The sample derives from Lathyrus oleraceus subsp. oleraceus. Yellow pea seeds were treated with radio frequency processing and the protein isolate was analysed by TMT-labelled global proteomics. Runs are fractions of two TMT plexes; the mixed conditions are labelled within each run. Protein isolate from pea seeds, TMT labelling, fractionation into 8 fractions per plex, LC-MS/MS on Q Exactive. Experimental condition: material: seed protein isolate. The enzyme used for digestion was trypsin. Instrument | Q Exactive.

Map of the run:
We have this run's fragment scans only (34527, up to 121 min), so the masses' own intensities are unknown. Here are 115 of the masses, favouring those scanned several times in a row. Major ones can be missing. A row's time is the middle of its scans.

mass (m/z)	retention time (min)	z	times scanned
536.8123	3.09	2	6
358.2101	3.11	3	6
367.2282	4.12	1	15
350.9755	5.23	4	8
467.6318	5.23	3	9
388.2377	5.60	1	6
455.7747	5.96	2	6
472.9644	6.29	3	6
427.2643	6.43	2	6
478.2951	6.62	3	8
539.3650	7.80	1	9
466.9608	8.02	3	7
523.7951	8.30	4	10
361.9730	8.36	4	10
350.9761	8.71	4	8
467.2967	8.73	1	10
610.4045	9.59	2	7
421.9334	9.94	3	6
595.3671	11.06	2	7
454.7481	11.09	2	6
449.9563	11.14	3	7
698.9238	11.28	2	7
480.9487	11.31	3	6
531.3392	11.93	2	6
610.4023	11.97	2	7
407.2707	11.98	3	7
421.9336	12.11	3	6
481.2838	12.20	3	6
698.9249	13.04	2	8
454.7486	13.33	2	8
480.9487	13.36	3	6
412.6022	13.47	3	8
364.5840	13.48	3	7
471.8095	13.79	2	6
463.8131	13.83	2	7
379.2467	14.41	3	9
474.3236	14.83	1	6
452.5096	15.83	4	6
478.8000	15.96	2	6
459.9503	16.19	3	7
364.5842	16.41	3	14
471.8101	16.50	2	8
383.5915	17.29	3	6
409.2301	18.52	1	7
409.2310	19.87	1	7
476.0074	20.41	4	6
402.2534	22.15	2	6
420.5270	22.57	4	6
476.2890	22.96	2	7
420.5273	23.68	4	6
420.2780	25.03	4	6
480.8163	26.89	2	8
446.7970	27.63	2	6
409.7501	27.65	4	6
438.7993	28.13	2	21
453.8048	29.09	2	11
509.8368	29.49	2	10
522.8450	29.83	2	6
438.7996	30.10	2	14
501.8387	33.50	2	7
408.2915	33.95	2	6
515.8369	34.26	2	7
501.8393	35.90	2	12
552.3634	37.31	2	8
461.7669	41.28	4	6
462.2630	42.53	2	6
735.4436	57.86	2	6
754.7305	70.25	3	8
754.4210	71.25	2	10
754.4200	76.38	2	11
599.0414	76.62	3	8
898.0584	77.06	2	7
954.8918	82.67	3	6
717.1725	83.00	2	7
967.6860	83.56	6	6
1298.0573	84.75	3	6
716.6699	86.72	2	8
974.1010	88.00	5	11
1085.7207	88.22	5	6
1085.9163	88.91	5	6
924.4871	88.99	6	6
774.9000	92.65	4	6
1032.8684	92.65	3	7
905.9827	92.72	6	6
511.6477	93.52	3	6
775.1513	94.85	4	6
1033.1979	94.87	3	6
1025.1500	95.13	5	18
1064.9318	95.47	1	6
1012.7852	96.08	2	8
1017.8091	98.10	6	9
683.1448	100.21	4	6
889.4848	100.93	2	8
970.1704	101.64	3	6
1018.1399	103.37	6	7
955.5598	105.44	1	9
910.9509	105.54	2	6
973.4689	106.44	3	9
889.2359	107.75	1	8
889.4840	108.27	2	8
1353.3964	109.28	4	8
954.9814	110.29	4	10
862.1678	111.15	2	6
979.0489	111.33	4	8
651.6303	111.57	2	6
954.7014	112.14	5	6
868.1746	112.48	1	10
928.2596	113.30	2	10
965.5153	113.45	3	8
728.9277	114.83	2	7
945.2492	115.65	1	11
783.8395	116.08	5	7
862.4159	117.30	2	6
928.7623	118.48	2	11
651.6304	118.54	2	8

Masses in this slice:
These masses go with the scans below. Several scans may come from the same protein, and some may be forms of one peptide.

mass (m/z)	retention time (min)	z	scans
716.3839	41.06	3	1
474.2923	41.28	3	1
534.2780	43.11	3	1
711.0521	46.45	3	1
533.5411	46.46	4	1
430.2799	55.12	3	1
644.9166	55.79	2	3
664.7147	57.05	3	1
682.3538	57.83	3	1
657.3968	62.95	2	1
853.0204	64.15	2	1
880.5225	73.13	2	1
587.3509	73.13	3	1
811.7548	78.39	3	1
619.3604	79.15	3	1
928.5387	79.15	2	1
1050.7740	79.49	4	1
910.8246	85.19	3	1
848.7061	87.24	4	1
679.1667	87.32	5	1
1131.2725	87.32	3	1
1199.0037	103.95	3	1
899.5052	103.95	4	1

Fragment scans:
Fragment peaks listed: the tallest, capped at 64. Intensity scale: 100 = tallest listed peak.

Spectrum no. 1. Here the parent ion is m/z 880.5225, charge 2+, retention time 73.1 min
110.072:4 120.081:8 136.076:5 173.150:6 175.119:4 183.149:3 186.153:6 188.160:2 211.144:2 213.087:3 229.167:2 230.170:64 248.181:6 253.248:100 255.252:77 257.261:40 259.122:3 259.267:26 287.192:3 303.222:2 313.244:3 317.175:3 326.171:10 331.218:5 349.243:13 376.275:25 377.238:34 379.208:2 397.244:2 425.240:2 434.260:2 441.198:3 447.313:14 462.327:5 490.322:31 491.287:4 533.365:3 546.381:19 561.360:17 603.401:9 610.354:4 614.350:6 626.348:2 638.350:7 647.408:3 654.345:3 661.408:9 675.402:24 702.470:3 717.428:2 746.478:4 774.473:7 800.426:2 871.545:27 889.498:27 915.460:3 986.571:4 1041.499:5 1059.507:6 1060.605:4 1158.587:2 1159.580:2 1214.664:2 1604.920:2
Ranked matches:
1. [TMT6plex]-FLANVDPIDVAK[TMT6plex] (confidence 99%)
From: Glucose-6-phosphate isomerase (KIW84_011990, A0A9D5BGG4)
What each peak is: 230.170: cleaved tag | 377.238: b(1) | 490.322: b(2) | 871.545: y(6) | 889.498: b(6) | 376.275: y(1) | 675.402: b(4) | 546.381: y(3) | 561.360: b(3) | 447.313: y(2) | 349.243: a(1) | 326.171: internal DPI | 661.408: y(4) | 120.081: immonium F | 774.473: b(5) | 462.327: a(2) | 986.571: y(7) | 746.478: a(5) | 441.198: internal DPID | 647.408: a(4) | 533.365: a(3) | 1214.664: b(9) | 425.240: internal VDPI
Further peaks fit a co-eluting peptide: [TMT6plex]-TPWWDGSVVYGSNEQVLNK[TMT6plex] (3+, m/z 879.80): 603.401: y(3) | 614.350: b(3) | 702.470: y(4) | 800.426: b(4) | 915.460: b(5) | 1059.507: b(7)

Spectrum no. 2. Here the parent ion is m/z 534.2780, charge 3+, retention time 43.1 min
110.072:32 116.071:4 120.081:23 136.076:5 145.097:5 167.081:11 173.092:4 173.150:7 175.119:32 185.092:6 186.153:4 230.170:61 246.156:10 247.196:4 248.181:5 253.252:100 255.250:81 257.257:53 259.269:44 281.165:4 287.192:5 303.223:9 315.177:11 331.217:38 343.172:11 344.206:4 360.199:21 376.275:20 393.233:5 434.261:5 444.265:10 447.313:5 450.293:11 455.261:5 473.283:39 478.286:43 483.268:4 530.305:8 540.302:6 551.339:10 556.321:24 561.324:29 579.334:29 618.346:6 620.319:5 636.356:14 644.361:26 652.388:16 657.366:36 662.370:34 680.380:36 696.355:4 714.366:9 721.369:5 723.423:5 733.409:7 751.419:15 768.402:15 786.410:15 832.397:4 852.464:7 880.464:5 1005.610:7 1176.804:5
Ranked matches:
1. [TMT6plex]-TFTTAETM[Oxidation]LNAR (confidence 99%)
From: Glucose-6-phosphate isomerase (KIW84_011990, A0A9D5BGG4)
What each peak is: 230.170: cleaved tag | 478.286: b(2) | 473.283: y(4) | 331.217: b(1) | 657.366: y(6)-CH4SO | 680.380: b(4) | 662.370: b(4)-H2O | 175.119: y(1) | 579.334: b(3) | 561.324: b(3)-H2O | 556.321: y(5)-CH4SO | 120.081: immonium F | 360.199: y(3) | 652.388: a(4) | 786.410: y(7)-CH4SO | 751.419: b(5) | 343.172: y(3)-NH3 | 450.293: a(2) | 246.156: y(2) | 551.339: a(3) | 303.223: a(1) | 733.409: b(5)-H2O | 852.464: a(6) | 880.464: b(6) | 721.369: y(6) | 620.319: y(5) | 723.423: a(5) | 832.397: y(7)-H2O

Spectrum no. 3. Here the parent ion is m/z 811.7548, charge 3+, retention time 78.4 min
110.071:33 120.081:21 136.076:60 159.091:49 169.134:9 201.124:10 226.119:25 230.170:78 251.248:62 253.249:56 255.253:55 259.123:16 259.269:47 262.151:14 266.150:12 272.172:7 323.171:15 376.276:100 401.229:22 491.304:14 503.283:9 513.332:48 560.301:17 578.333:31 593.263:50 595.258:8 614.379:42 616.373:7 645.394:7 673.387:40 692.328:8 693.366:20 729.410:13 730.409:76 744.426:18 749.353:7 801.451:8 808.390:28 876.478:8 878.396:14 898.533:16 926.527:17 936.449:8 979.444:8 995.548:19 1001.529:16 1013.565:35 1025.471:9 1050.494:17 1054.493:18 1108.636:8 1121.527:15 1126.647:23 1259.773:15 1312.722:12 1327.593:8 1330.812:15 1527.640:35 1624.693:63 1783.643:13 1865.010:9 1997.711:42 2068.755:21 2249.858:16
Ranked matches:
1. [TMT6plex]-SWGLGPVSLWANQDDSDK[TMT6plex] (confidence 99%)
From: Glycosyltransferase (KIW84_024931, A0A9D5BCQ5)
What each peak is: 376.276: y(1) | 230.170: cleaved tag | 730.409: b(5) | 159.091: immonium W | 673.387: b(4) | 1013.565: b(8) | 578.333: y(3) | 808.390: y(5) | 1126.647: b(9) | 693.366: y(4) | 995.548: b(8)-H2O | 1050.494: y(7) | 926.527: b(7) | 560.301: b(3) | 898.533: a(7) | 1121.527: y(8) | 491.304: y(2) | 1312.722: b(10) | 503.283: b(2) | 1108.636: b(9)-H2O | 936.449: y(6) | 645.394: a(4)

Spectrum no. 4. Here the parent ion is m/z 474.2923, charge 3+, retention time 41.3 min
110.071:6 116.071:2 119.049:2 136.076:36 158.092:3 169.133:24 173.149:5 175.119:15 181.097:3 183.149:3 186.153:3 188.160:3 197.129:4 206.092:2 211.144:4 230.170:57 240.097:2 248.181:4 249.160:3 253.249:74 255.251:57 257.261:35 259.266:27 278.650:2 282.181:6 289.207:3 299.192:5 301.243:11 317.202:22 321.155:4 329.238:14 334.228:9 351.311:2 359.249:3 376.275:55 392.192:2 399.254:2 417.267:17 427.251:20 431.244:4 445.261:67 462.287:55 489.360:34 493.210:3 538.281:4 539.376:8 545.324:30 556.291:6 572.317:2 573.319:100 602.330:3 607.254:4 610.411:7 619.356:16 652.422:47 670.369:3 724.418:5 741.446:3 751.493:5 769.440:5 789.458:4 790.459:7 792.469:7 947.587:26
Ranked matches:
1. [TMT6plex]-SQQPVYLK[TMT6plex] (confidence 99%)
From: Glucose-6-phosphate isomerase (KIW84_011990, A0A9D5BGG4)
What each peak is: 573.319: b(3) | 445.261: b(2) | 230.170: cleaved tag | 376.275: y(1) | 652.422: y(3) | 136.076: immonium Y | 489.360: y(2) | 545.324: a(3) | 169.133: internal PV-CO | 317.202: b(1) | 427.251: b(2)-H2O | 417.267: a(2) | 556.291: b(3)-NH3 | 769.440: b(5) | 751.493: y(4) | 197.129: internal PV | 741.446: a(5) | 670.369: b(4) | 289.207: a(1) | 359.249: y(1)-NH3

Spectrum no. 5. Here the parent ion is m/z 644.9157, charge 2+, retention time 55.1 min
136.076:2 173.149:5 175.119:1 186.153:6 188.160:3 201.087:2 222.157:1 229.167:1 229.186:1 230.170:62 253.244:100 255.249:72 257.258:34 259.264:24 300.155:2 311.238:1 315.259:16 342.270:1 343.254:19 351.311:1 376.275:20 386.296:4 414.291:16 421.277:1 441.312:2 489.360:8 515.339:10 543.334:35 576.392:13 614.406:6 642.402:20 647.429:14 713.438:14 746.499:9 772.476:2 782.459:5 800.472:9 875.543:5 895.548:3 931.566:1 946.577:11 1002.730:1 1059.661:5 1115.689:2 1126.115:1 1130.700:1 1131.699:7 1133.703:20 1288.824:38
Ranked matches:
1. [TMT6plex]-LAEVASLK[TMT6plex] (confidence 99%)
From: Glucose-6-phosphate isomerase (KIW84_011990, A0A9D5BGG4)
What each peak is: 230.170: cleaved tag | 1288.824: prec | 543.334: b(3) | 376.275: y(1) | 642.402: b(4) | 343.254: b(1) | 315.259: a(1) | 414.291: b(2) | 713.438: b(5) | 647.429: y(4) | 576.392: y(3) | 946.577: y(7) | 515.339: a(3) | 800.472: b(6) | 746.499: y(5) | 489.360: y(2) | 614.406: a(4) | 875.543: y(6) | 782.459: b(6)-H2O | 386.296: a(2) | 895.548: b(7)-H2O | 772.476: a(6) | 300.155: internal AEV

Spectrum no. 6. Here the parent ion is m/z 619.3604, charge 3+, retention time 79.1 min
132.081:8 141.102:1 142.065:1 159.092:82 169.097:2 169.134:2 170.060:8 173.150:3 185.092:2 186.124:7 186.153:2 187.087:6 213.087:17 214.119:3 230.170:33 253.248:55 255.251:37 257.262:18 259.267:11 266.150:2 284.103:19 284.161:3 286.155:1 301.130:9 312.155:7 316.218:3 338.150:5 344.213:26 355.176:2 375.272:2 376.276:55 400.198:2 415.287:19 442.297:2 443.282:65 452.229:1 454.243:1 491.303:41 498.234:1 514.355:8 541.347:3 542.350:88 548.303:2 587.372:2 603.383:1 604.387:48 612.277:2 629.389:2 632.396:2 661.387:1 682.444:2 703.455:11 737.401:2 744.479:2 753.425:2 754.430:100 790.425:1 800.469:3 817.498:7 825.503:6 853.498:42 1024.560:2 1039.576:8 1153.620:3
Ranked matches:
1. [TMT6plex]-NVVPDVWNVLDK[TMT6plex] (confidence 99%)
From: Glucose-6-phosphate isomerase (KIW84_011990, A0A9D5BGG4)
What each peak is: 754.430: b(5) | 542.350: b(3) | 159.092: immonium W | 443.282: b(2) | 376.276: y(1) | 604.387: y(3) | 853.498: b(6) | 491.303: y(2) | 230.170: cleaved tag | 344.213: b(1) | 415.287: a(2) | 213.087: internal PD | 703.455: y(4) | 301.130: internal WN | 1039.576: b(7) | 514.355: a(3) | 186.124: internal NV-CO | 312.155: internal VPD | 817.498: y(5) | 825.503: a(6) | 316.218: a(1) | 1153.620: b(8) | 800.469: y(5)-NH3 | 214.119: internal NV | 737.401: b(5)-NH3 | 400.198: internal VWN | 185.092: internal PD-CO | 612.277: internal PDVWN | 286.155: internal VW | 498.234: internal PDVW

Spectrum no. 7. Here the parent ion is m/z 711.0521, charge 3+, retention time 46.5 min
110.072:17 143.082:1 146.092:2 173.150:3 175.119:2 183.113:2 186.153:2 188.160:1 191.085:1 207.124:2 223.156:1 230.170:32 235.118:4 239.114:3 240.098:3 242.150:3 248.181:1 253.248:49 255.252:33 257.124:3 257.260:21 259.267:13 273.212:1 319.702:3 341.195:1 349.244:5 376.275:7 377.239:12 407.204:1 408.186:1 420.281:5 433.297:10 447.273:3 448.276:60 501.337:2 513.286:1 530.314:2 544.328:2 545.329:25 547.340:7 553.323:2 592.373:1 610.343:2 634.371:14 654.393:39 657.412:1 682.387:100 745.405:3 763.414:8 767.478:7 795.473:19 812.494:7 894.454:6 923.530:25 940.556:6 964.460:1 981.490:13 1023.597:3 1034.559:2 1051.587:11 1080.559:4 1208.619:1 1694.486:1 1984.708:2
Ranked matches:
1. [TMT6plex]-FAPHIQQVSMESNGK[TMT6plex] (confidence 99%)
From: Glucose-6-phosphate isomerase (KIW84_011990, A0A9D5BGG4)
What each peak is: 682.387: b(4) | 448.276: b(2) | 654.393: a(4) | 230.170: cleaved tag | 545.329: b(3) | 923.530: b(6) | 795.473: b(5) | 110.072: immonium H | 634.371: y(4) | 981.490: y(7) | 377.239: b(1) | 1051.587: b(7) | 433.297: y(2) | 763.414: y(5) | 767.478: a(5) | 376.275: y(1) | 547.340: y(3) | 894.454: y(6) | 349.244: a(1) | 420.281: a(2) | 1080.559: y(8) | 235.118: internal PH | 1023.597: a(7) | 257.124: internal QQ | 242.150: internal IQ | 745.405: y(5)-H2O | 1034.559: b(7)-NH3 | 207.124: internal PH-CO | 610.343: b(9)-H2O 2+ | 530.314: y(3)-NH3 | 1208.619: y(9) | 964.460: y(7)-NH3

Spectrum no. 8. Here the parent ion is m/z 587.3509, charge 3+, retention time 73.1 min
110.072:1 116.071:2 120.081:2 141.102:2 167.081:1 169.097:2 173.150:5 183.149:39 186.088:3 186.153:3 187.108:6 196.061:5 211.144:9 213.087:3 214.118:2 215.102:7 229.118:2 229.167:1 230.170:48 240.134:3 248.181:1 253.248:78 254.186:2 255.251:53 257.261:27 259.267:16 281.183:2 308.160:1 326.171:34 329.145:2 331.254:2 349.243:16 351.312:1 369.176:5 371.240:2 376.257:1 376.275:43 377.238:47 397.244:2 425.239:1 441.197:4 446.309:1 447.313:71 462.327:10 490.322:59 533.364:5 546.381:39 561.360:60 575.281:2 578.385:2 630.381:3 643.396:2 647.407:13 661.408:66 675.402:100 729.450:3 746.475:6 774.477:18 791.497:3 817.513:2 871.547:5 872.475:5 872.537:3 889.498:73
Same neutral mass as scan 1, in a different charge state and at about the same time. Shared peaks include that scan's b(4), b(5), b(6), y(1), y(2), y(3), y(4) and y(6).
Ranked matches:
1. [TMT6plex]-FLANVDPIDVAK[TMT6plex] (confidence 99%)
From: Glucose-6-phosphate isomerase (KIW84_011990, A0A9D5BGG4)
What each peak is: 675.402: b(4) | 889.498: b(6) | 447.313: y(2) | 661.408: y(4) | 561.360: b(3) | 490.322: b(2) | 230.170: cleaved tag | 377.238: b(1) | 376.275: y(1) | 183.149: internal PI-CO | 546.381: y(3) | 326.171: internal DPI | 774.477: b(5) | 349.243: a(1) | 647.407: a(4) | 462.327: a(2) | 211.144: internal PI | 215.102: internal VD | 746.475: a(5) | 187.108: internal VD-CO | 871.547: y(6) | 872.475: b(6)-NH3 | 533.364: a(3) | 441.197: internal DPID | 186.088: internal AN | 213.087: internal DP | 229.118: internal ID | 643.396: y(4)-H2O | 120.081: immonium F | 214.118: internal NV | 329.145: internal NVD | 425.239: internal VDPI

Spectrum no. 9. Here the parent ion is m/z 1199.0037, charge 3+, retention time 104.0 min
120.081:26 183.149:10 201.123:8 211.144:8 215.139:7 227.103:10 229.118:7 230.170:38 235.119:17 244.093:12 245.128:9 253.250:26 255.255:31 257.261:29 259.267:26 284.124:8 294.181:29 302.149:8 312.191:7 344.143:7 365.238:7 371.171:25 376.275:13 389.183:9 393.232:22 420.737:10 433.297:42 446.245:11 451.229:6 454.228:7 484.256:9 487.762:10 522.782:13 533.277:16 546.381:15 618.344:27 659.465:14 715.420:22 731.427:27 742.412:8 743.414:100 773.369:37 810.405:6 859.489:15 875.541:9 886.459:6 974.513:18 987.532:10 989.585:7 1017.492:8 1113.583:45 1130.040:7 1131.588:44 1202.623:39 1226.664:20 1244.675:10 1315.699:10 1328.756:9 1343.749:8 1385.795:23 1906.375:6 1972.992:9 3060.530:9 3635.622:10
Ranked matches:
1. [TMT6plex]-SESPLPFGSIVVLEDPLTVGPELNSELIGK[TMT6plex] (confidence 99%)
From: Dirigent protein (KIW84_032295, A0A9D4XSX2)
What each peak is: 743.414: b(5) | 1113.583: b(9)-H2O | 1131.588: b(9) | 433.297: y(2) | 230.170: cleaved tag | 294.181: internal PLT-H2O | 120.081: immonium F | 1385.795: y(11) | 715.420: a(5) | 1226.664: b(10)-H2O | 533.277: b(3) | 546.381: y(3) | 659.465: y(4) | 376.275: y(1) | 446.245: b(2) | 1244.675: b(10) | 987.532: b(7) | 875.541: y(6) | 1328.756: y(10) | 389.183: internal PFGS | 302.149: internal PFG | 284.124: internal GPE | 1343.749: b(11) | 454.228: internal PELN | 312.191: internal PLT | 989.585: y(7)

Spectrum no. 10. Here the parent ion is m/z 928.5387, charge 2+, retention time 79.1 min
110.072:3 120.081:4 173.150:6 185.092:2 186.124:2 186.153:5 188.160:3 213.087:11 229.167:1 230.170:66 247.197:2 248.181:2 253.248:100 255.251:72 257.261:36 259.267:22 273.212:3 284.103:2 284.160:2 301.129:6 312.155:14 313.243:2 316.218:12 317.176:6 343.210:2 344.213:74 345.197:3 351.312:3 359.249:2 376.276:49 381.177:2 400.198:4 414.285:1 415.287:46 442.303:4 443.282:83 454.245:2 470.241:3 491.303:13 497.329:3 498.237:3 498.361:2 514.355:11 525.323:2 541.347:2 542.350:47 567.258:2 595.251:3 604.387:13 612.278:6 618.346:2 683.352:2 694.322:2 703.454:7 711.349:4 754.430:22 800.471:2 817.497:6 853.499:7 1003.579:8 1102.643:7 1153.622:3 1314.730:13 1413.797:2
The same neutral mass as scan 6, in a different charge state and at about the same time. Recurring here: scan 6's b(5), b(6), b(8), y(1), y(2), y(3), y(4) and y(5).
Ranked matches:
1. [TMT6plex]-NVVPDVWNVLDK[TMT6plex] (confidence 99%)
From: Glucose-6-phosphate isomerase (KIW84_011990, A0A9D5BGG4)
What each peak is: 443.282: b(2) | 344.213: b(1) | 230.170: cleaved tag | 376.276: y(1) | 542.350: b(3) | 415.287: a(2) | 754.430: b(5) | 312.155: internal VPD | 604.387: y(3) | 491.303: y(2) | 1314.730: y(9) | 316.218: a(1) | 213.087: internal PD | 514.355: a(3) | 1003.579: y(6) | 853.499: b(6) | 703.454: y(4) | 1102.643: y(7) | 817.497: y(5) | 612.278: internal PDVWN | 301.129: internal WN | 711.349: internal PDVWNV | 400.198: internal VWN | 498.237: internal PDVW | 1153.622: b(8) | 525.323: b(3)-NH3 | 1413.797: y(10) | 359.249: y(1)-NH3 | 800.471: y(5)-NH3 | 185.092: internal PD-CO

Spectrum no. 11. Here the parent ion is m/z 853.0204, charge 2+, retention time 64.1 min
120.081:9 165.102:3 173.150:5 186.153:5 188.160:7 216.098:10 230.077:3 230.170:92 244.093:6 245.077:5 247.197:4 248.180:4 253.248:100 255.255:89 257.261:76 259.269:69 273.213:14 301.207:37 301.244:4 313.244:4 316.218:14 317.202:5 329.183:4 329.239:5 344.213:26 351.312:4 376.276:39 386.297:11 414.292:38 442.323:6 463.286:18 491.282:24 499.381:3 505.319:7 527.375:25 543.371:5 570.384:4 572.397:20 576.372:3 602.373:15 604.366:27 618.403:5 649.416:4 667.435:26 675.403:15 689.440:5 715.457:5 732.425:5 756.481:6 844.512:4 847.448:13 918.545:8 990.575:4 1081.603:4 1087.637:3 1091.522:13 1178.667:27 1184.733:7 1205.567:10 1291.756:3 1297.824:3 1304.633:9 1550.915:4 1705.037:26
Ranked matches:
1. [TMT6plex]-AILPYTQALEK[TMT6plex] (confidence 99%)
From: Glucose-6-phosphate isomerase (KIW84_011990, A0A9D5BGG4)
What each peak is: 230.170: cleaved tag | 376.276: y(1) | 414.292: b(2) | 301.207: b(1) | 1178.667: y(8) | 1705.037: prec | 527.375: b(3) | 273.213: a(1) | 386.297: a(2) | 918.545: y(6) | 505.319: y(2) | 618.403: y(3) | 689.440: y(4) | 844.512: prec-NH3 2+ | 1081.603: y(7) | 499.381: a(3) | 1087.637: b(8) | 1291.756: y(9)

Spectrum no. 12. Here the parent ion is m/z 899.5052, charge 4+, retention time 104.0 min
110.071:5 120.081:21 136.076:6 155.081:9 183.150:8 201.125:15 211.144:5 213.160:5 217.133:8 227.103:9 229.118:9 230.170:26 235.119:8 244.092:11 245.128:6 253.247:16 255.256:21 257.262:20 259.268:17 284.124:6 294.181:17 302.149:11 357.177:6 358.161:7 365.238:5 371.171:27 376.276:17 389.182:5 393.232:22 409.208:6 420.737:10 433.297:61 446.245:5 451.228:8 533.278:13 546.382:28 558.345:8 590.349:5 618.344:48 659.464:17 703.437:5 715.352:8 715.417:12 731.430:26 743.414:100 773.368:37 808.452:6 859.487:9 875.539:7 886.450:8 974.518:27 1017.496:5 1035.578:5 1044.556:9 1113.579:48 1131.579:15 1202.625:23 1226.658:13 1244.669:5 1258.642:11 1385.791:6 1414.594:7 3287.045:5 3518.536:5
The same neutral mass as scan 9, in a different charge state and at about the same time. The peaks in common include scan 9's b(9), b(10), y(1), y(2), y(3), y(4), y(6) and y(11).
Ranked matches:
1. [TMT6plex]-SESPLPFGSIVVLEDPLTVGPELNSELIGK[TMT6plex] (confidence 90%)
From: Dirigent protein (KIW84_032295, A0A9D4XSX2)
What each peak is: 743.414: b(5) | 433.297: y(2) | 1113.579: b(9)-H2O | 546.382: y(3) | 230.170: cleaved tag | 120.081: immonium F | 659.464: y(4) | 376.276: y(1) | 1131.579: b(9) | 533.278: b(3) | 1226.658: b(10)-H2O | 715.417: a(5) | 302.149: internal PFG | 1044.556: b(8) | 875.539: y(6) | 358.161: internal LED | 1385.791: y(11) | 284.124: internal GPE | 357.177: internal ELN | 446.245: b(2) | 389.182: internal PFGS | 1244.669: b(10)

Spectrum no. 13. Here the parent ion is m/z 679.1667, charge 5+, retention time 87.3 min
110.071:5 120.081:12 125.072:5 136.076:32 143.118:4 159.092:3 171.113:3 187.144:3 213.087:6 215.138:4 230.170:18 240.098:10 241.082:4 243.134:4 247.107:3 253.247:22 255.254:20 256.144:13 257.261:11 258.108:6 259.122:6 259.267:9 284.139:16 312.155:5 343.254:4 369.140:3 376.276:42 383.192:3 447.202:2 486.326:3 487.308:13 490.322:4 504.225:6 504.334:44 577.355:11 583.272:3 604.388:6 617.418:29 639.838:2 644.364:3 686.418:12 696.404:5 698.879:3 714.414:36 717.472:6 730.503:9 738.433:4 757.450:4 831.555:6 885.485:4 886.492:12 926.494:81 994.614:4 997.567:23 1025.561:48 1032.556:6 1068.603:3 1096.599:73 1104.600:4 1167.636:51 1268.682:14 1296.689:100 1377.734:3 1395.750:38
Ranked matches:
1. [TMT6plex]-IFSHPDVAAEVPWYGIEQEYTLLQK[TMT6plex] (confidence 99%)
From: Glutamine synthetase root isozyme A (GS3A, P07694) (or a close relative)
What each peak is: 1296.689: b(10) | 926.494: b(6) | 1096.599: b(8) | 1167.636: b(9) | 1025.561: b(7) | 504.334: y(2) | 376.276: y(1) | 1395.750: b(11) | 714.414: b(4) | 136.076: immonium Y | 617.418: y(3) | 997.567: a(7) | 230.170: cleaved tag | 284.139: internal PW | 1268.682: a(10) | 487.308: y(2)-NH3 | 256.144: internal PW-CO | 120.081: immonium F | 686.418: a(4) | 577.355: b(3) | 240.098: internal EQ-H2O | 730.503: y(4) | 831.555: y(5) | 213.087: internal PD | 258.108: internal EQ | 504.225: internal PWYG | 110.071: immonium H | 696.404: b(4)-H2O | 312.155: internal PDV | 143.118: internal VA-CO | 215.138: internal TL | 343.254: b(1) | 490.322: b(2) | 994.614: y(6) | 243.134: internal IE | 187.144: internal TL-CO | 383.192: internal PDVA | 486.326: y(2)-H2O | 159.092: immonium W | 583.272: internal PDVAAE | 1068.603: a(8) | 171.113: internal VA | 1377.734: b(11)-H2O | 447.202: internal PWY | 639.838: b(10)-H2O 2+

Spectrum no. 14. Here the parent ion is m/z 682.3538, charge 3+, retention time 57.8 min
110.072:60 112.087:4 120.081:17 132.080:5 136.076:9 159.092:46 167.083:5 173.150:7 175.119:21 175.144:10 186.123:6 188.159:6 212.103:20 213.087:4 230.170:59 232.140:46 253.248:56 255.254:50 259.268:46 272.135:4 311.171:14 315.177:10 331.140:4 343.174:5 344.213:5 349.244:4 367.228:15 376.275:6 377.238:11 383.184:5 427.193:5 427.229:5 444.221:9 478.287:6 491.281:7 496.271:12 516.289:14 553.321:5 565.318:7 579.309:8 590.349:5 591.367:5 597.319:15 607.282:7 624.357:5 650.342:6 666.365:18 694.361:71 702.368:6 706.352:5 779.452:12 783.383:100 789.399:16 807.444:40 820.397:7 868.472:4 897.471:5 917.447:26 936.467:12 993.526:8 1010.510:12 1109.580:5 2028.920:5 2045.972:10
Ranked matches:
1. [TMT6plex]-HETADINVFSWGVANR (confidence 99%)
From: Glutamine synthetase root isozyme A (GS3A, P07694) (or a close relative)
What each peak is: 783.383: b(5) | 110.072: immonium H | 230.170: cleaved tag | 159.092: immonium W | 175.119: y(1) | 120.081: immonium F | 789.399: y(7) | 597.319: b(3) | 367.228: b(1) | 516.289: y(5) | 1010.510: b(7) | 936.467: y(8) | 496.271: b(2) | 579.309: b(3)-H2O | 702.368: y(6) | 650.342: b(4)-H2O | 343.174: y(3)-NH3 | 1109.580: b(8) | 272.135: y(2)-NH3 | 112.087: immonium R-NH3 | 331.140: internal SWG

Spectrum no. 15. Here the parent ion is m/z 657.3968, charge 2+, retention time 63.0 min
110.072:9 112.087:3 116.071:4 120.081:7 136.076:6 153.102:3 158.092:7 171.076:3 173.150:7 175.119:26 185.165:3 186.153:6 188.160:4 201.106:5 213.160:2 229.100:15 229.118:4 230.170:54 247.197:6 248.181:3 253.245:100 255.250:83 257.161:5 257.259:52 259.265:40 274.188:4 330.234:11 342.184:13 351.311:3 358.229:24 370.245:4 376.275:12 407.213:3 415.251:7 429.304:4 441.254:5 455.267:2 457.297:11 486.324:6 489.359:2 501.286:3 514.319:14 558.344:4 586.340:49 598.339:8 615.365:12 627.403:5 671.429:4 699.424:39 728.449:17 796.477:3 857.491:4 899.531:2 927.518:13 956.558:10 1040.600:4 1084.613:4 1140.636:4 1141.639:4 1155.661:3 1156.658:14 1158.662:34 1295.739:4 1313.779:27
Ranked matches:
1. [TMT6plex]-QVEIPMLVR (confidence 99%)
From: aldehyde dehydrogenase (NAD(+)) (KIW84_043710, A0A9D5APG0)
What each peak is: 230.170: cleaved tag | 586.340: b(3) | 699.424: b(4) | 1313.779: prec | 175.119: y(1) | 358.229: b(1) | 728.449: y(6) | 927.518: b(6) | 342.184: internal IPM | 615.365: y(5) | 330.234: a(1) | 457.297: b(2) | 956.558: y(8) | 598.339: y(5)-NH3 | 158.092: y(1)-NH3 | 441.254: internal PMLV | 257.161: y(2)-NH3 | 558.344: a(3) | 857.491: y(7) | 274.188: y(2) | 429.304: a(2) | 370.245: y(3)-NH3 | 671.429: a(4) | 1040.600: b(7) | 796.477: b(5) | 112.087: immonium R-NH3 | 501.286: y(4)-NH3 | 455.267: internal IPML

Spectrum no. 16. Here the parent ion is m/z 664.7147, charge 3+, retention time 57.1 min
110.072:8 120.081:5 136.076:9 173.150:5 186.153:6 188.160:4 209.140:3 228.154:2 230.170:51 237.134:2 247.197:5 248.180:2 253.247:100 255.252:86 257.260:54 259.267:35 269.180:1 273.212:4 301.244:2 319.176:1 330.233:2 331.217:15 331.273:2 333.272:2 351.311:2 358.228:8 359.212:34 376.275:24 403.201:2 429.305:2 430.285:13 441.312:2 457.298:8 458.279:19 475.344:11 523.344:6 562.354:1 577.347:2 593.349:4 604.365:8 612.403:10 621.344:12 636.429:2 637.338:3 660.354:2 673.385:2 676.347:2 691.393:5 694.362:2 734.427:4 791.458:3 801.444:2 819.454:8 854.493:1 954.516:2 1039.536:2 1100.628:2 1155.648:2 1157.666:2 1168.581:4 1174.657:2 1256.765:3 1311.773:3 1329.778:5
Ranked matches:
1. [TMT6plex]-QVFSQYGELVHVK[TMT6plex] (confidence 99%)
From: Polyadenylate-binding protein rbp45 (KIW84_014910, A0A9D5BPB5)
What each peak is: 230.170: cleaved tag | 376.275: y(1) | 475.344: y(2) | 612.403: y(3) | 136.076: immonium Y | 457.298: b(2) | 110.072: immonium H | 604.365: b(3) | 358.228: b(1) | 819.454: b(5) | 120.081: immonium F | 691.393: b(4) | 1168.581: b(8) | 791.458: a(5) | 330.233: a(1) | 673.385: b(4)-H2O | 801.444: b(5)-H2O | 429.305: a(2) | 1039.536: b(7)

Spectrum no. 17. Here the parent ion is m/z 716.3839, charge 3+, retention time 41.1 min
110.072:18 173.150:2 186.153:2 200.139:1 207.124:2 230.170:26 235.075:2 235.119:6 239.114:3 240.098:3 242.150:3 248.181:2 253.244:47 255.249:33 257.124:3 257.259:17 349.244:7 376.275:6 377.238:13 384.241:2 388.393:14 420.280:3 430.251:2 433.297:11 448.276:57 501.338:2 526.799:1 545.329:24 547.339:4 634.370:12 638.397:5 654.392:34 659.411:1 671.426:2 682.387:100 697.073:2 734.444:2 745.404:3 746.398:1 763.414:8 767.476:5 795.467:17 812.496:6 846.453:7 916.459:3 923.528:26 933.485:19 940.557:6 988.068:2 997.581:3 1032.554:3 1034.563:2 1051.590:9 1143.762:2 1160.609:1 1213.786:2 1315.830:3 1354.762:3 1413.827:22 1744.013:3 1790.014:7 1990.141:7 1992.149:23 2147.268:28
Against scan 7, the neutral mass is about 16.00 Da heavier. The peaks in common include that scan's b(5), b(6), b(7), y(1), y(2), y(3), y(4) and y(5).
Ranked matches:
1. [TMT6plex]-FAPHIQQVSM[Oxidation]ESNGK[TMT6plex] (confidence 99%)
From: Glucose-6-phosphate isomerase (KIW84_011990, A0A9D5BGG4)
What each peak is: 682.387: b(4) | 448.276: b(2) | 654.392: a(4) | 230.170: cleaved tag | 923.528: b(6) | 545.329: b(3) | 933.485: y(7)-CH4SO | 110.072: immonium H | 795.467: b(5) | 377.238: b(1) | 634.370: y(4) | 433.297: y(2) | 1051.590: b(7) | 763.414: y(5) | 349.244: a(1) | 846.453: y(6)-CH4SO | 376.275: y(1) | 235.119: internal PH | 767.476: a(5) | 547.339: y(3) | 420.280: a(2) | 1032.554: y(8)-CH4SO | 745.404: y(5)-H2O | 257.124: internal QQ | 242.150: internal IQ | 1034.563: b(7)-NH3 | 207.124: internal PH-CO | 235.075: internal SM[Oxidation] | 1160.609: y(9)-CH4SO

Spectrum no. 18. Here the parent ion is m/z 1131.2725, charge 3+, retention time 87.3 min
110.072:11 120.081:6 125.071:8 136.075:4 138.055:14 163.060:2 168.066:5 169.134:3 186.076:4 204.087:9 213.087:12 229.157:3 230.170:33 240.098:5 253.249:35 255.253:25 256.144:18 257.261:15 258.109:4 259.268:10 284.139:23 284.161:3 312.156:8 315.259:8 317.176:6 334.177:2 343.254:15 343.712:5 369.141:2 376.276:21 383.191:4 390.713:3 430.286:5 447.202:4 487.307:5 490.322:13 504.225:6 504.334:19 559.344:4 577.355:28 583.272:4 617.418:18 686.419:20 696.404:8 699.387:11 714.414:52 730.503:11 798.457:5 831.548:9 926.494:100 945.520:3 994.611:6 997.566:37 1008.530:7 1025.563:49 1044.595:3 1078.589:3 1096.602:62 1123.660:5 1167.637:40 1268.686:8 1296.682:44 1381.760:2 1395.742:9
The same neutral mass as scan 13, in a different charge state and at about the same time. Shared peaks include that scan's b(10), b(11), y(1), y(2), y(3), y(4), y(5) and y(6).
Ranked matches:
1. [TMT6plex]-IFSHPDVAAEVPWYGIEQEYTLLQK[TMT6plex] (confidence 99%)
From: Glutamine synthetase root isozyme A (GS3A, P07694) (or a close relative)
What each peak is: 926.494: b(6) | 1096.602: b(8) | 714.414: b(4) | 1025.563: b(7) | 1296.682: b(10) | 1167.637: b(9) | 997.566: a(7) | 230.170: cleaved tag | 577.355: b(3) | 284.139: internal PW | 376.276: y(1) | 686.419: a(4) | 504.334: y(2) | 256.144: internal PW-CO | 617.418: y(3) | 343.254: b(1) | 490.322: b(2) | 213.087: internal PD | 110.072: immonium H | 730.503: y(4) | 831.548: y(5) | 1395.742: b(11) | 696.404: b(4)-H2O | 1268.686: a(10) | 315.259: a(1) | 312.156: internal PDV | 120.081: immonium F | 504.225: internal PWYG | 994.611: y(6) | 487.307: y(2)-NH3 | 240.098: internal EQ-H2O | 1123.660: y(7) | 136.075: immonium Y | 383.191: internal PDVA | 583.272: internal PDVAAE | 258.109: internal EQ | 447.202: internal PWY | 559.344: b(3)-H2O | 1078.589: b(8)-H2O | 334.177: internal YGI

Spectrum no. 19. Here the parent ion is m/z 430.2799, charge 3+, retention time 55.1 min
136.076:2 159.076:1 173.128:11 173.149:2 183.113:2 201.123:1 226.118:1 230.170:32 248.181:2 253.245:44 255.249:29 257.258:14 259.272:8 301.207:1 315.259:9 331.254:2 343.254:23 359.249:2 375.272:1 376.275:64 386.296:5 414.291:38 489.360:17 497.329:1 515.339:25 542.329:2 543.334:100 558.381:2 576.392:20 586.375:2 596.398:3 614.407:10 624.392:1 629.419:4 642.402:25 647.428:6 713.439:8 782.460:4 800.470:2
Same neutral mass as scan 5, at another charge and at about the same time. Shared peaks include that scan's b(3), b(4), b(5), b(6), y(1), y(2), y(3) and y(4).
Ranked matches:
1. [TMT6plex]-LAEVASLK[TMT6plex] (confidence 99%)
From: Glucose-6-phosphate isomerase (KIW84_011990, A0A9D5BGG4)
What each peak is: 543.334: b(3) | 376.275: y(1) | 414.291: b(2) | 230.170: cleaved tag | 515.339: a(3) | 642.402: b(4) | 343.254: b(1) | 576.392: y(3) | 489.360: y(2) | 173.128: internal SL-CO | 614.407: a(4) | 315.259: a(1) | 713.439: b(5) | 647.428: y(4) | 386.296: a(2) | 629.419: y(4)-H2O | 782.460: b(6)-H2O | 183.113: internal SL-H2O | 359.249: y(1)-NH3 | 800.470: b(6) | 558.381: y(3)-H2O | 159.076: internal AS | 201.123: internal SL | 624.392: b(4)-H2O

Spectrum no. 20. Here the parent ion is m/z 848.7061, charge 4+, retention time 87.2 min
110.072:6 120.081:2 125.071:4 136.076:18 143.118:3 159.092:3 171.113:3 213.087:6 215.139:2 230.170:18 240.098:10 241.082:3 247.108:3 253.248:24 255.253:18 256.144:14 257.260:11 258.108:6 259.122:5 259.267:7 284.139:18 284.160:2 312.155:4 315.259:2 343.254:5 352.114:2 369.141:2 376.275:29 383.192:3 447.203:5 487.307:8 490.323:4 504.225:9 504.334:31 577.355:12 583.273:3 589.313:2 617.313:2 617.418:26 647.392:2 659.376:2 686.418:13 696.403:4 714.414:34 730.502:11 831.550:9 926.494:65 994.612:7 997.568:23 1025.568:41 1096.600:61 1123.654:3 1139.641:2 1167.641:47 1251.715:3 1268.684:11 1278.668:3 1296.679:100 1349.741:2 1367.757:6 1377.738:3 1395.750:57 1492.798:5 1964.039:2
Same neutral mass as scan 18, at another charge and at about the same time. Shared peaks include that scan's b(11), y(1), y(2), y(3), y(4), y(5), y(6) and y(7).
Ranked matches:
1. [TMT6plex]-IFSHPDVAAEVPWYGIEQEYTLLQK[TMT6plex] (confidence 99%)
From: Glutamine synthetase root isozyme A (GS3A, P07694) (or a close relative)
What each peak is: 1296.679: b(10) | 926.494: b(6) | 1096.600: b(8) | 1395.750: b(11) | 1167.641: b(9) | 1025.568: b(7) | 714.414: b(4) | 504.334: y(2) | 376.275: y(1) | 617.418: y(3) | 997.568: a(7) | 284.139: internal PW | 230.170: cleaved tag | 136.076: immonium Y | 256.144: internal PW-CO | 686.418: a(4) | 577.355: b(3) | 1268.684: a(10) | 730.502: y(4) | 240.098: internal EQ-H2O | 831.550: y(5) | 504.225: internal PWYG | 487.307: y(2)-NH3 | 994.612: y(6) | 258.108: internal EQ | 1367.757: a(11) | 213.087: internal PD | 110.072: immonium H | 1492.798: b(12) | 447.203: internal PWY | 343.254: b(1) | 696.403: b(4)-H2O | 490.323: b(2) | 312.155: internal PDV | 143.118: internal VA-CO | 1377.738: b(11)-H2O | 383.192: internal PDVA | 1278.668: b(10)-H2O | 159.092: immonium W | 583.273: internal PDVAAE | 1123.654: y(7) | 171.113: internal VA | 1251.715: y(8) | 120.081: immonium F | 1139.641: a(9) | 215.139: internal TL | 617.313: internal PWYGI | 315.259: a(1)

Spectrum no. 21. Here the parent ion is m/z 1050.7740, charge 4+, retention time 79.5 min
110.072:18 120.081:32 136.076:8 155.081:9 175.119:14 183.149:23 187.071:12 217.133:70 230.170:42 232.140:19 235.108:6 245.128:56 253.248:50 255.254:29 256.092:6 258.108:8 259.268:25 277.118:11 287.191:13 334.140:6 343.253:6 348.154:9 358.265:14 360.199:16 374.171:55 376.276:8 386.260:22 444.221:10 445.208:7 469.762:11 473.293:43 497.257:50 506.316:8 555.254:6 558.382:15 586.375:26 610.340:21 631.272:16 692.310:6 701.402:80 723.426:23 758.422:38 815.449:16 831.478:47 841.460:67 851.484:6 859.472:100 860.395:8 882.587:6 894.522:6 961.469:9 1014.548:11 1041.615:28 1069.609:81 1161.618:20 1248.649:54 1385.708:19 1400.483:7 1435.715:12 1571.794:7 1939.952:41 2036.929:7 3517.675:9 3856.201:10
Ranked matches:
1. [TMT6plex]-GVSIDGTPLPFEAGEIDFGEPGTNGQHSFYQLIHQGR (confidence 99%)
From: Glucose-6-phosphate isomerase (KIW84_011990, A0A9D5BGG4)
What each peak is: 859.472: b(7) | 1069.609: b(9) | 701.402: b(5) | 217.133: internal PF-CO | 841.460: b(7)-H2O | 245.128: internal PF | 374.171: internal PFE | 1248.649: y(10) | 497.257: y(4) | 831.478: a(7) | 473.293: b(3) | 230.170: cleaved tag | 1939.952: y(17) | 758.422: b(6) | 120.081: immonium F | 1041.615: a(9) | 586.375: b(4) | 723.426: y(6) | 386.260: b(2) | 610.340: y(5) | 1161.618: y(9) | 232.140: y(2) | 1385.708: y(11) | 110.072: immonium H | 360.199: y(3) | 631.272: internal PFEAGE | 558.382: a(4) | 175.119: y(1) | 358.265: a(2) | 287.191: b(1) | 187.071: internal GE | 1014.548: y(8) | 277.118: internal FE | 155.081: internal PG | 961.469: y(17)-H2O 2+ | 348.154: internal FEA | 136.076: immonium Y | 258.108: internal EAG | 445.208: internal PFEA | 555.254: internal PGTNGQ | 235.108: internal SF | 851.484: y(7) | 334.140: internal FGE

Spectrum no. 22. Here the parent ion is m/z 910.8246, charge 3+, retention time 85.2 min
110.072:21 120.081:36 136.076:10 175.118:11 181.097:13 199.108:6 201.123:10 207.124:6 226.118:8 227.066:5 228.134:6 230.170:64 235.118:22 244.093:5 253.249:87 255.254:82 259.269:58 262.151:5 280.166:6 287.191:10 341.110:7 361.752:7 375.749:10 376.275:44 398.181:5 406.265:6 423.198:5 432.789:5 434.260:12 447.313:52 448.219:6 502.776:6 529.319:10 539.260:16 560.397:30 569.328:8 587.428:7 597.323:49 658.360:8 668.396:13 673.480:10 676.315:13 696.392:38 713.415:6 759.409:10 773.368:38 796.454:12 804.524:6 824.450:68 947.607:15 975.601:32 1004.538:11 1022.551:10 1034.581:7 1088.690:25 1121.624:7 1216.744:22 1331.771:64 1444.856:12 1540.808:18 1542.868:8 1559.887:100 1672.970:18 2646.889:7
Ranked matches:
1. [TMT6plex]-GFYVQPTVFSNVQDDMLIAK[TMT6plex] (confidence 99%)
From: aldehyde dehydrogenase (NAD(+)) (KIW84_043710, A0A9D5APG0)
What each peak is: 824.450: b(5) | 230.170: cleaved tag | 447.313: y(2) | 597.323: b(3) | 376.275: y(1) | 696.392: b(4) | 120.081: immonium F | 560.397: y(3) | 668.396: a(4) | 434.260: b(2) | 796.454: a(5) | 1004.538: b(7)-H2O | 136.076: immonium Y | 1022.551: b(7) | 673.480: y(4) | 287.191: b(1) | 569.328: a(3) | 1121.624: b(8) | 1034.581: y(7) | 804.524: y(5) | 448.219: internal VFSN | 406.265: a(2)

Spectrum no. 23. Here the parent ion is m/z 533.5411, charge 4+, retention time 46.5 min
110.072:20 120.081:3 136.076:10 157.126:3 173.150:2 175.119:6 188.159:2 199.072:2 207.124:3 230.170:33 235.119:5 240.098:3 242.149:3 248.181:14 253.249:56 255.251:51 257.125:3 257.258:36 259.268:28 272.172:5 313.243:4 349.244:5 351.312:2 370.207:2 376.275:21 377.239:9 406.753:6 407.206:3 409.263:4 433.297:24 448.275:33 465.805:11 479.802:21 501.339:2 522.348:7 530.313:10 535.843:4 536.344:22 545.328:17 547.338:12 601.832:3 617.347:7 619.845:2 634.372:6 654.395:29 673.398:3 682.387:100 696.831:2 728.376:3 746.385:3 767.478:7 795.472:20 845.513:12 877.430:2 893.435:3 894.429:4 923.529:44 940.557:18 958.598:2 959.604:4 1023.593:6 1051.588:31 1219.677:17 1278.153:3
Same neutral mass as scan 7, in a different charge state and at about the same time. Recurring here: that scan's b(4), b(5), b(6), b(7), y(1), y(2), y(3) and y(4).
Ranked matches:
1. [TMT6plex]-FAPHIQQVSMESNGK[TMT6plex] (confidence 99%)
From: Glucose-6-phosphate isomerase (KIW84_011990, A0A9D5BGG4)
What each peak is: 682.387: b(4) | 923.529: b(6) | 230.170: cleaved tag | 448.275: b(2) | 1051.588: b(7) | 654.395: a(4) | 433.297: y(2) | 376.275: y(1) | 795.472: b(5) | 110.072: immonium H | 545.328: b(3) | 1219.677: b(9)-H2O | 547.338: y(3) | 530.313: y(3)-NH3 | 377.239: b(1) | 767.478: a(5) | 617.347: y(4)-NH3 | 1023.593: a(7) | 634.372: y(4) | 235.119: internal PH | 349.244: a(1) | 207.124: internal PH-CO | 257.125: internal QQ | 120.081: immonium F | 242.149: internal IQ | 746.385: y(5)-NH3 | 370.207: internal IQQ | 877.430: y(6)-NH3

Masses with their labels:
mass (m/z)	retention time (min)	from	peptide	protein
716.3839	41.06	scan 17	[TMT6plex]-FAPHIQQVSM[Oxidation]ESNGK[TMT6plex]	Glucose-6-phosphate isomerase (A0A9D5BGG4)
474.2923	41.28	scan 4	[TMT6plex]-SQQPVYLK[TMT6plex]	Glucose-6-phosphate isomerase (A0A9D5BGG4)
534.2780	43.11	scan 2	[TMT6plex]-TFTTAETM[Oxidation]LNAR	Glucose-6-phosphate isomerase (A0A9D5BGG4)
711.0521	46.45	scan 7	[TMT6plex]-FAPHIQQVSMESNGK[TMT6plex]	Glucose-6-phosphate isomerase (A0A9D5BGG4)
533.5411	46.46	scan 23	[TMT6plex]-FAPHIQQVSMESNGK[TMT6plex]	Glucose-6-phosphate isomerase (A0A9D5BGG4)
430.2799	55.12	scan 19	[TMT6plex]-LAEVASLK[TMT6plex]	Glucose-6-phosphate isomerase (A0A9D5BGG4)
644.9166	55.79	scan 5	[TMT6plex]-LAEVASLK[TMT6plex]	Glucose-6-phosphate isomerase (A0A9D5BGG4)
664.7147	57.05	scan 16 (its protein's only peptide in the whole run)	[TMT6plex]-QVFSQYGELVHVK[TMT6plex]	Polyadenylate-binding protein rbp45 (A0A9D5BPB5) (rests on one peptide)
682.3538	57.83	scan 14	[TMT6plex]-HETADINVFSWGVANR	GS3A (or a close relative)
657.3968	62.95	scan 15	[TMT6plex]-QVEIPMLVR	aldehyde dehydrogenase (NAD(+)) (A0A9D5APG0)
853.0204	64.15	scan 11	[TMT6plex]-AILPYTQALEK[TMT6plex]	Glucose-6-phosphate isomerase (A0A9D5BGG4)
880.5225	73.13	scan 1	[TMT6plex]-FLANVDPIDVAK[TMT6plex]	Glucose-6-phosphate isomerase (A0A9D5BGG4)
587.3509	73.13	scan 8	[TMT6plex]-FLANVDPIDVAK[TMT6plex]	Glucose-6-phosphate isomerase (A0A9D5BGG4)
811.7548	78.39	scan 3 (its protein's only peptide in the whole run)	[TMT6plex]-SWGLGPVSLWANQDDSDK[TMT6plex]	Glycosyltransferase (A0A9D5BCQ5) (rests on one peptide)
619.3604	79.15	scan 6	[TMT6plex]-NVVPDVWNVLDK[TMT6plex]	Glucose-6-phosphate isomerase (A0A9D5BGG4)
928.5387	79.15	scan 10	[TMT6plex]-NVVPDVWNVLDK[TMT6plex]	Glucose-6-phosphate isomerase (A0A9D5BGG4)
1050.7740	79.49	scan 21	[TMT6plex]-GVSIDGTPLPFEAGEIDFGEPGTNGQHSFYQLIHQGR	Glucose-6-phosphate isomerase (A0A9D5BGG4)
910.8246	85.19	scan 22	[TMT6plex]-GFYVQPTVFSNVQDDMLIAK[TMT6plex]	aldehyde dehydrogenase (NAD(+)) (A0A9D5APG0)
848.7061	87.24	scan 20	[TMT6plex]-IFSHPDVAAEVPWYGIEQEYTLLQK[TMT6plex]	GS3A (or a close relative)
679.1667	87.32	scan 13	[TMT6plex]-IFSHPDVAAEVPWYGIEQEYTLLQK[TMT6plex]	GS3A (or a close relative)
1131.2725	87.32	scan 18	[TMT6plex]-IFSHPDVAAEVPWYGIEQEYTLLQK[TMT6plex]	GS3A (or a close relative)
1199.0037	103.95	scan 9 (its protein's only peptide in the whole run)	[TMT6plex]-SESPLPFGSIVVLEDPLTVGPELNSELIGK[TMT6plex]	Dirigent protein (A0A9D4XSX2) (rests on one peptide)
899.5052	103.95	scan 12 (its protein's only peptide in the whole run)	[TMT6plex]-SESPLPFGSIVVLEDPLTVGPELNSELIGK[TMT6plex]	Dirigent protein (A0A9D4XSX2) (rests on one peptide)

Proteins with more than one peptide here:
- Scans 1, 2, 4, 5, 6, 7, 8, 10, 11, 17, 19, 21 and 23: 8 peptides of Glucose-6-phosphate isomerase (KIW84_011990, A0A9D5BGG4). These scans cover residues 68-75, 114-125, 185-196, 214-225, 339-401 and 413-420 of its 568 residues.
- Scans 13, 14, 18 and 20: 2 peptides of Glutamine synthetase root isozyme A (GS3A, P07694). These scans cover residues 113-137 and 296-311 of its 357 residues. Each could also come from a close relative.
- Scans 15 and 22: 2 peptides of aldehyde dehydrogenase (NAD(+)) (KIW84_043710, A0A9D5APG0). These scans cover residues 159-167 and 418-437 of its 541 residues.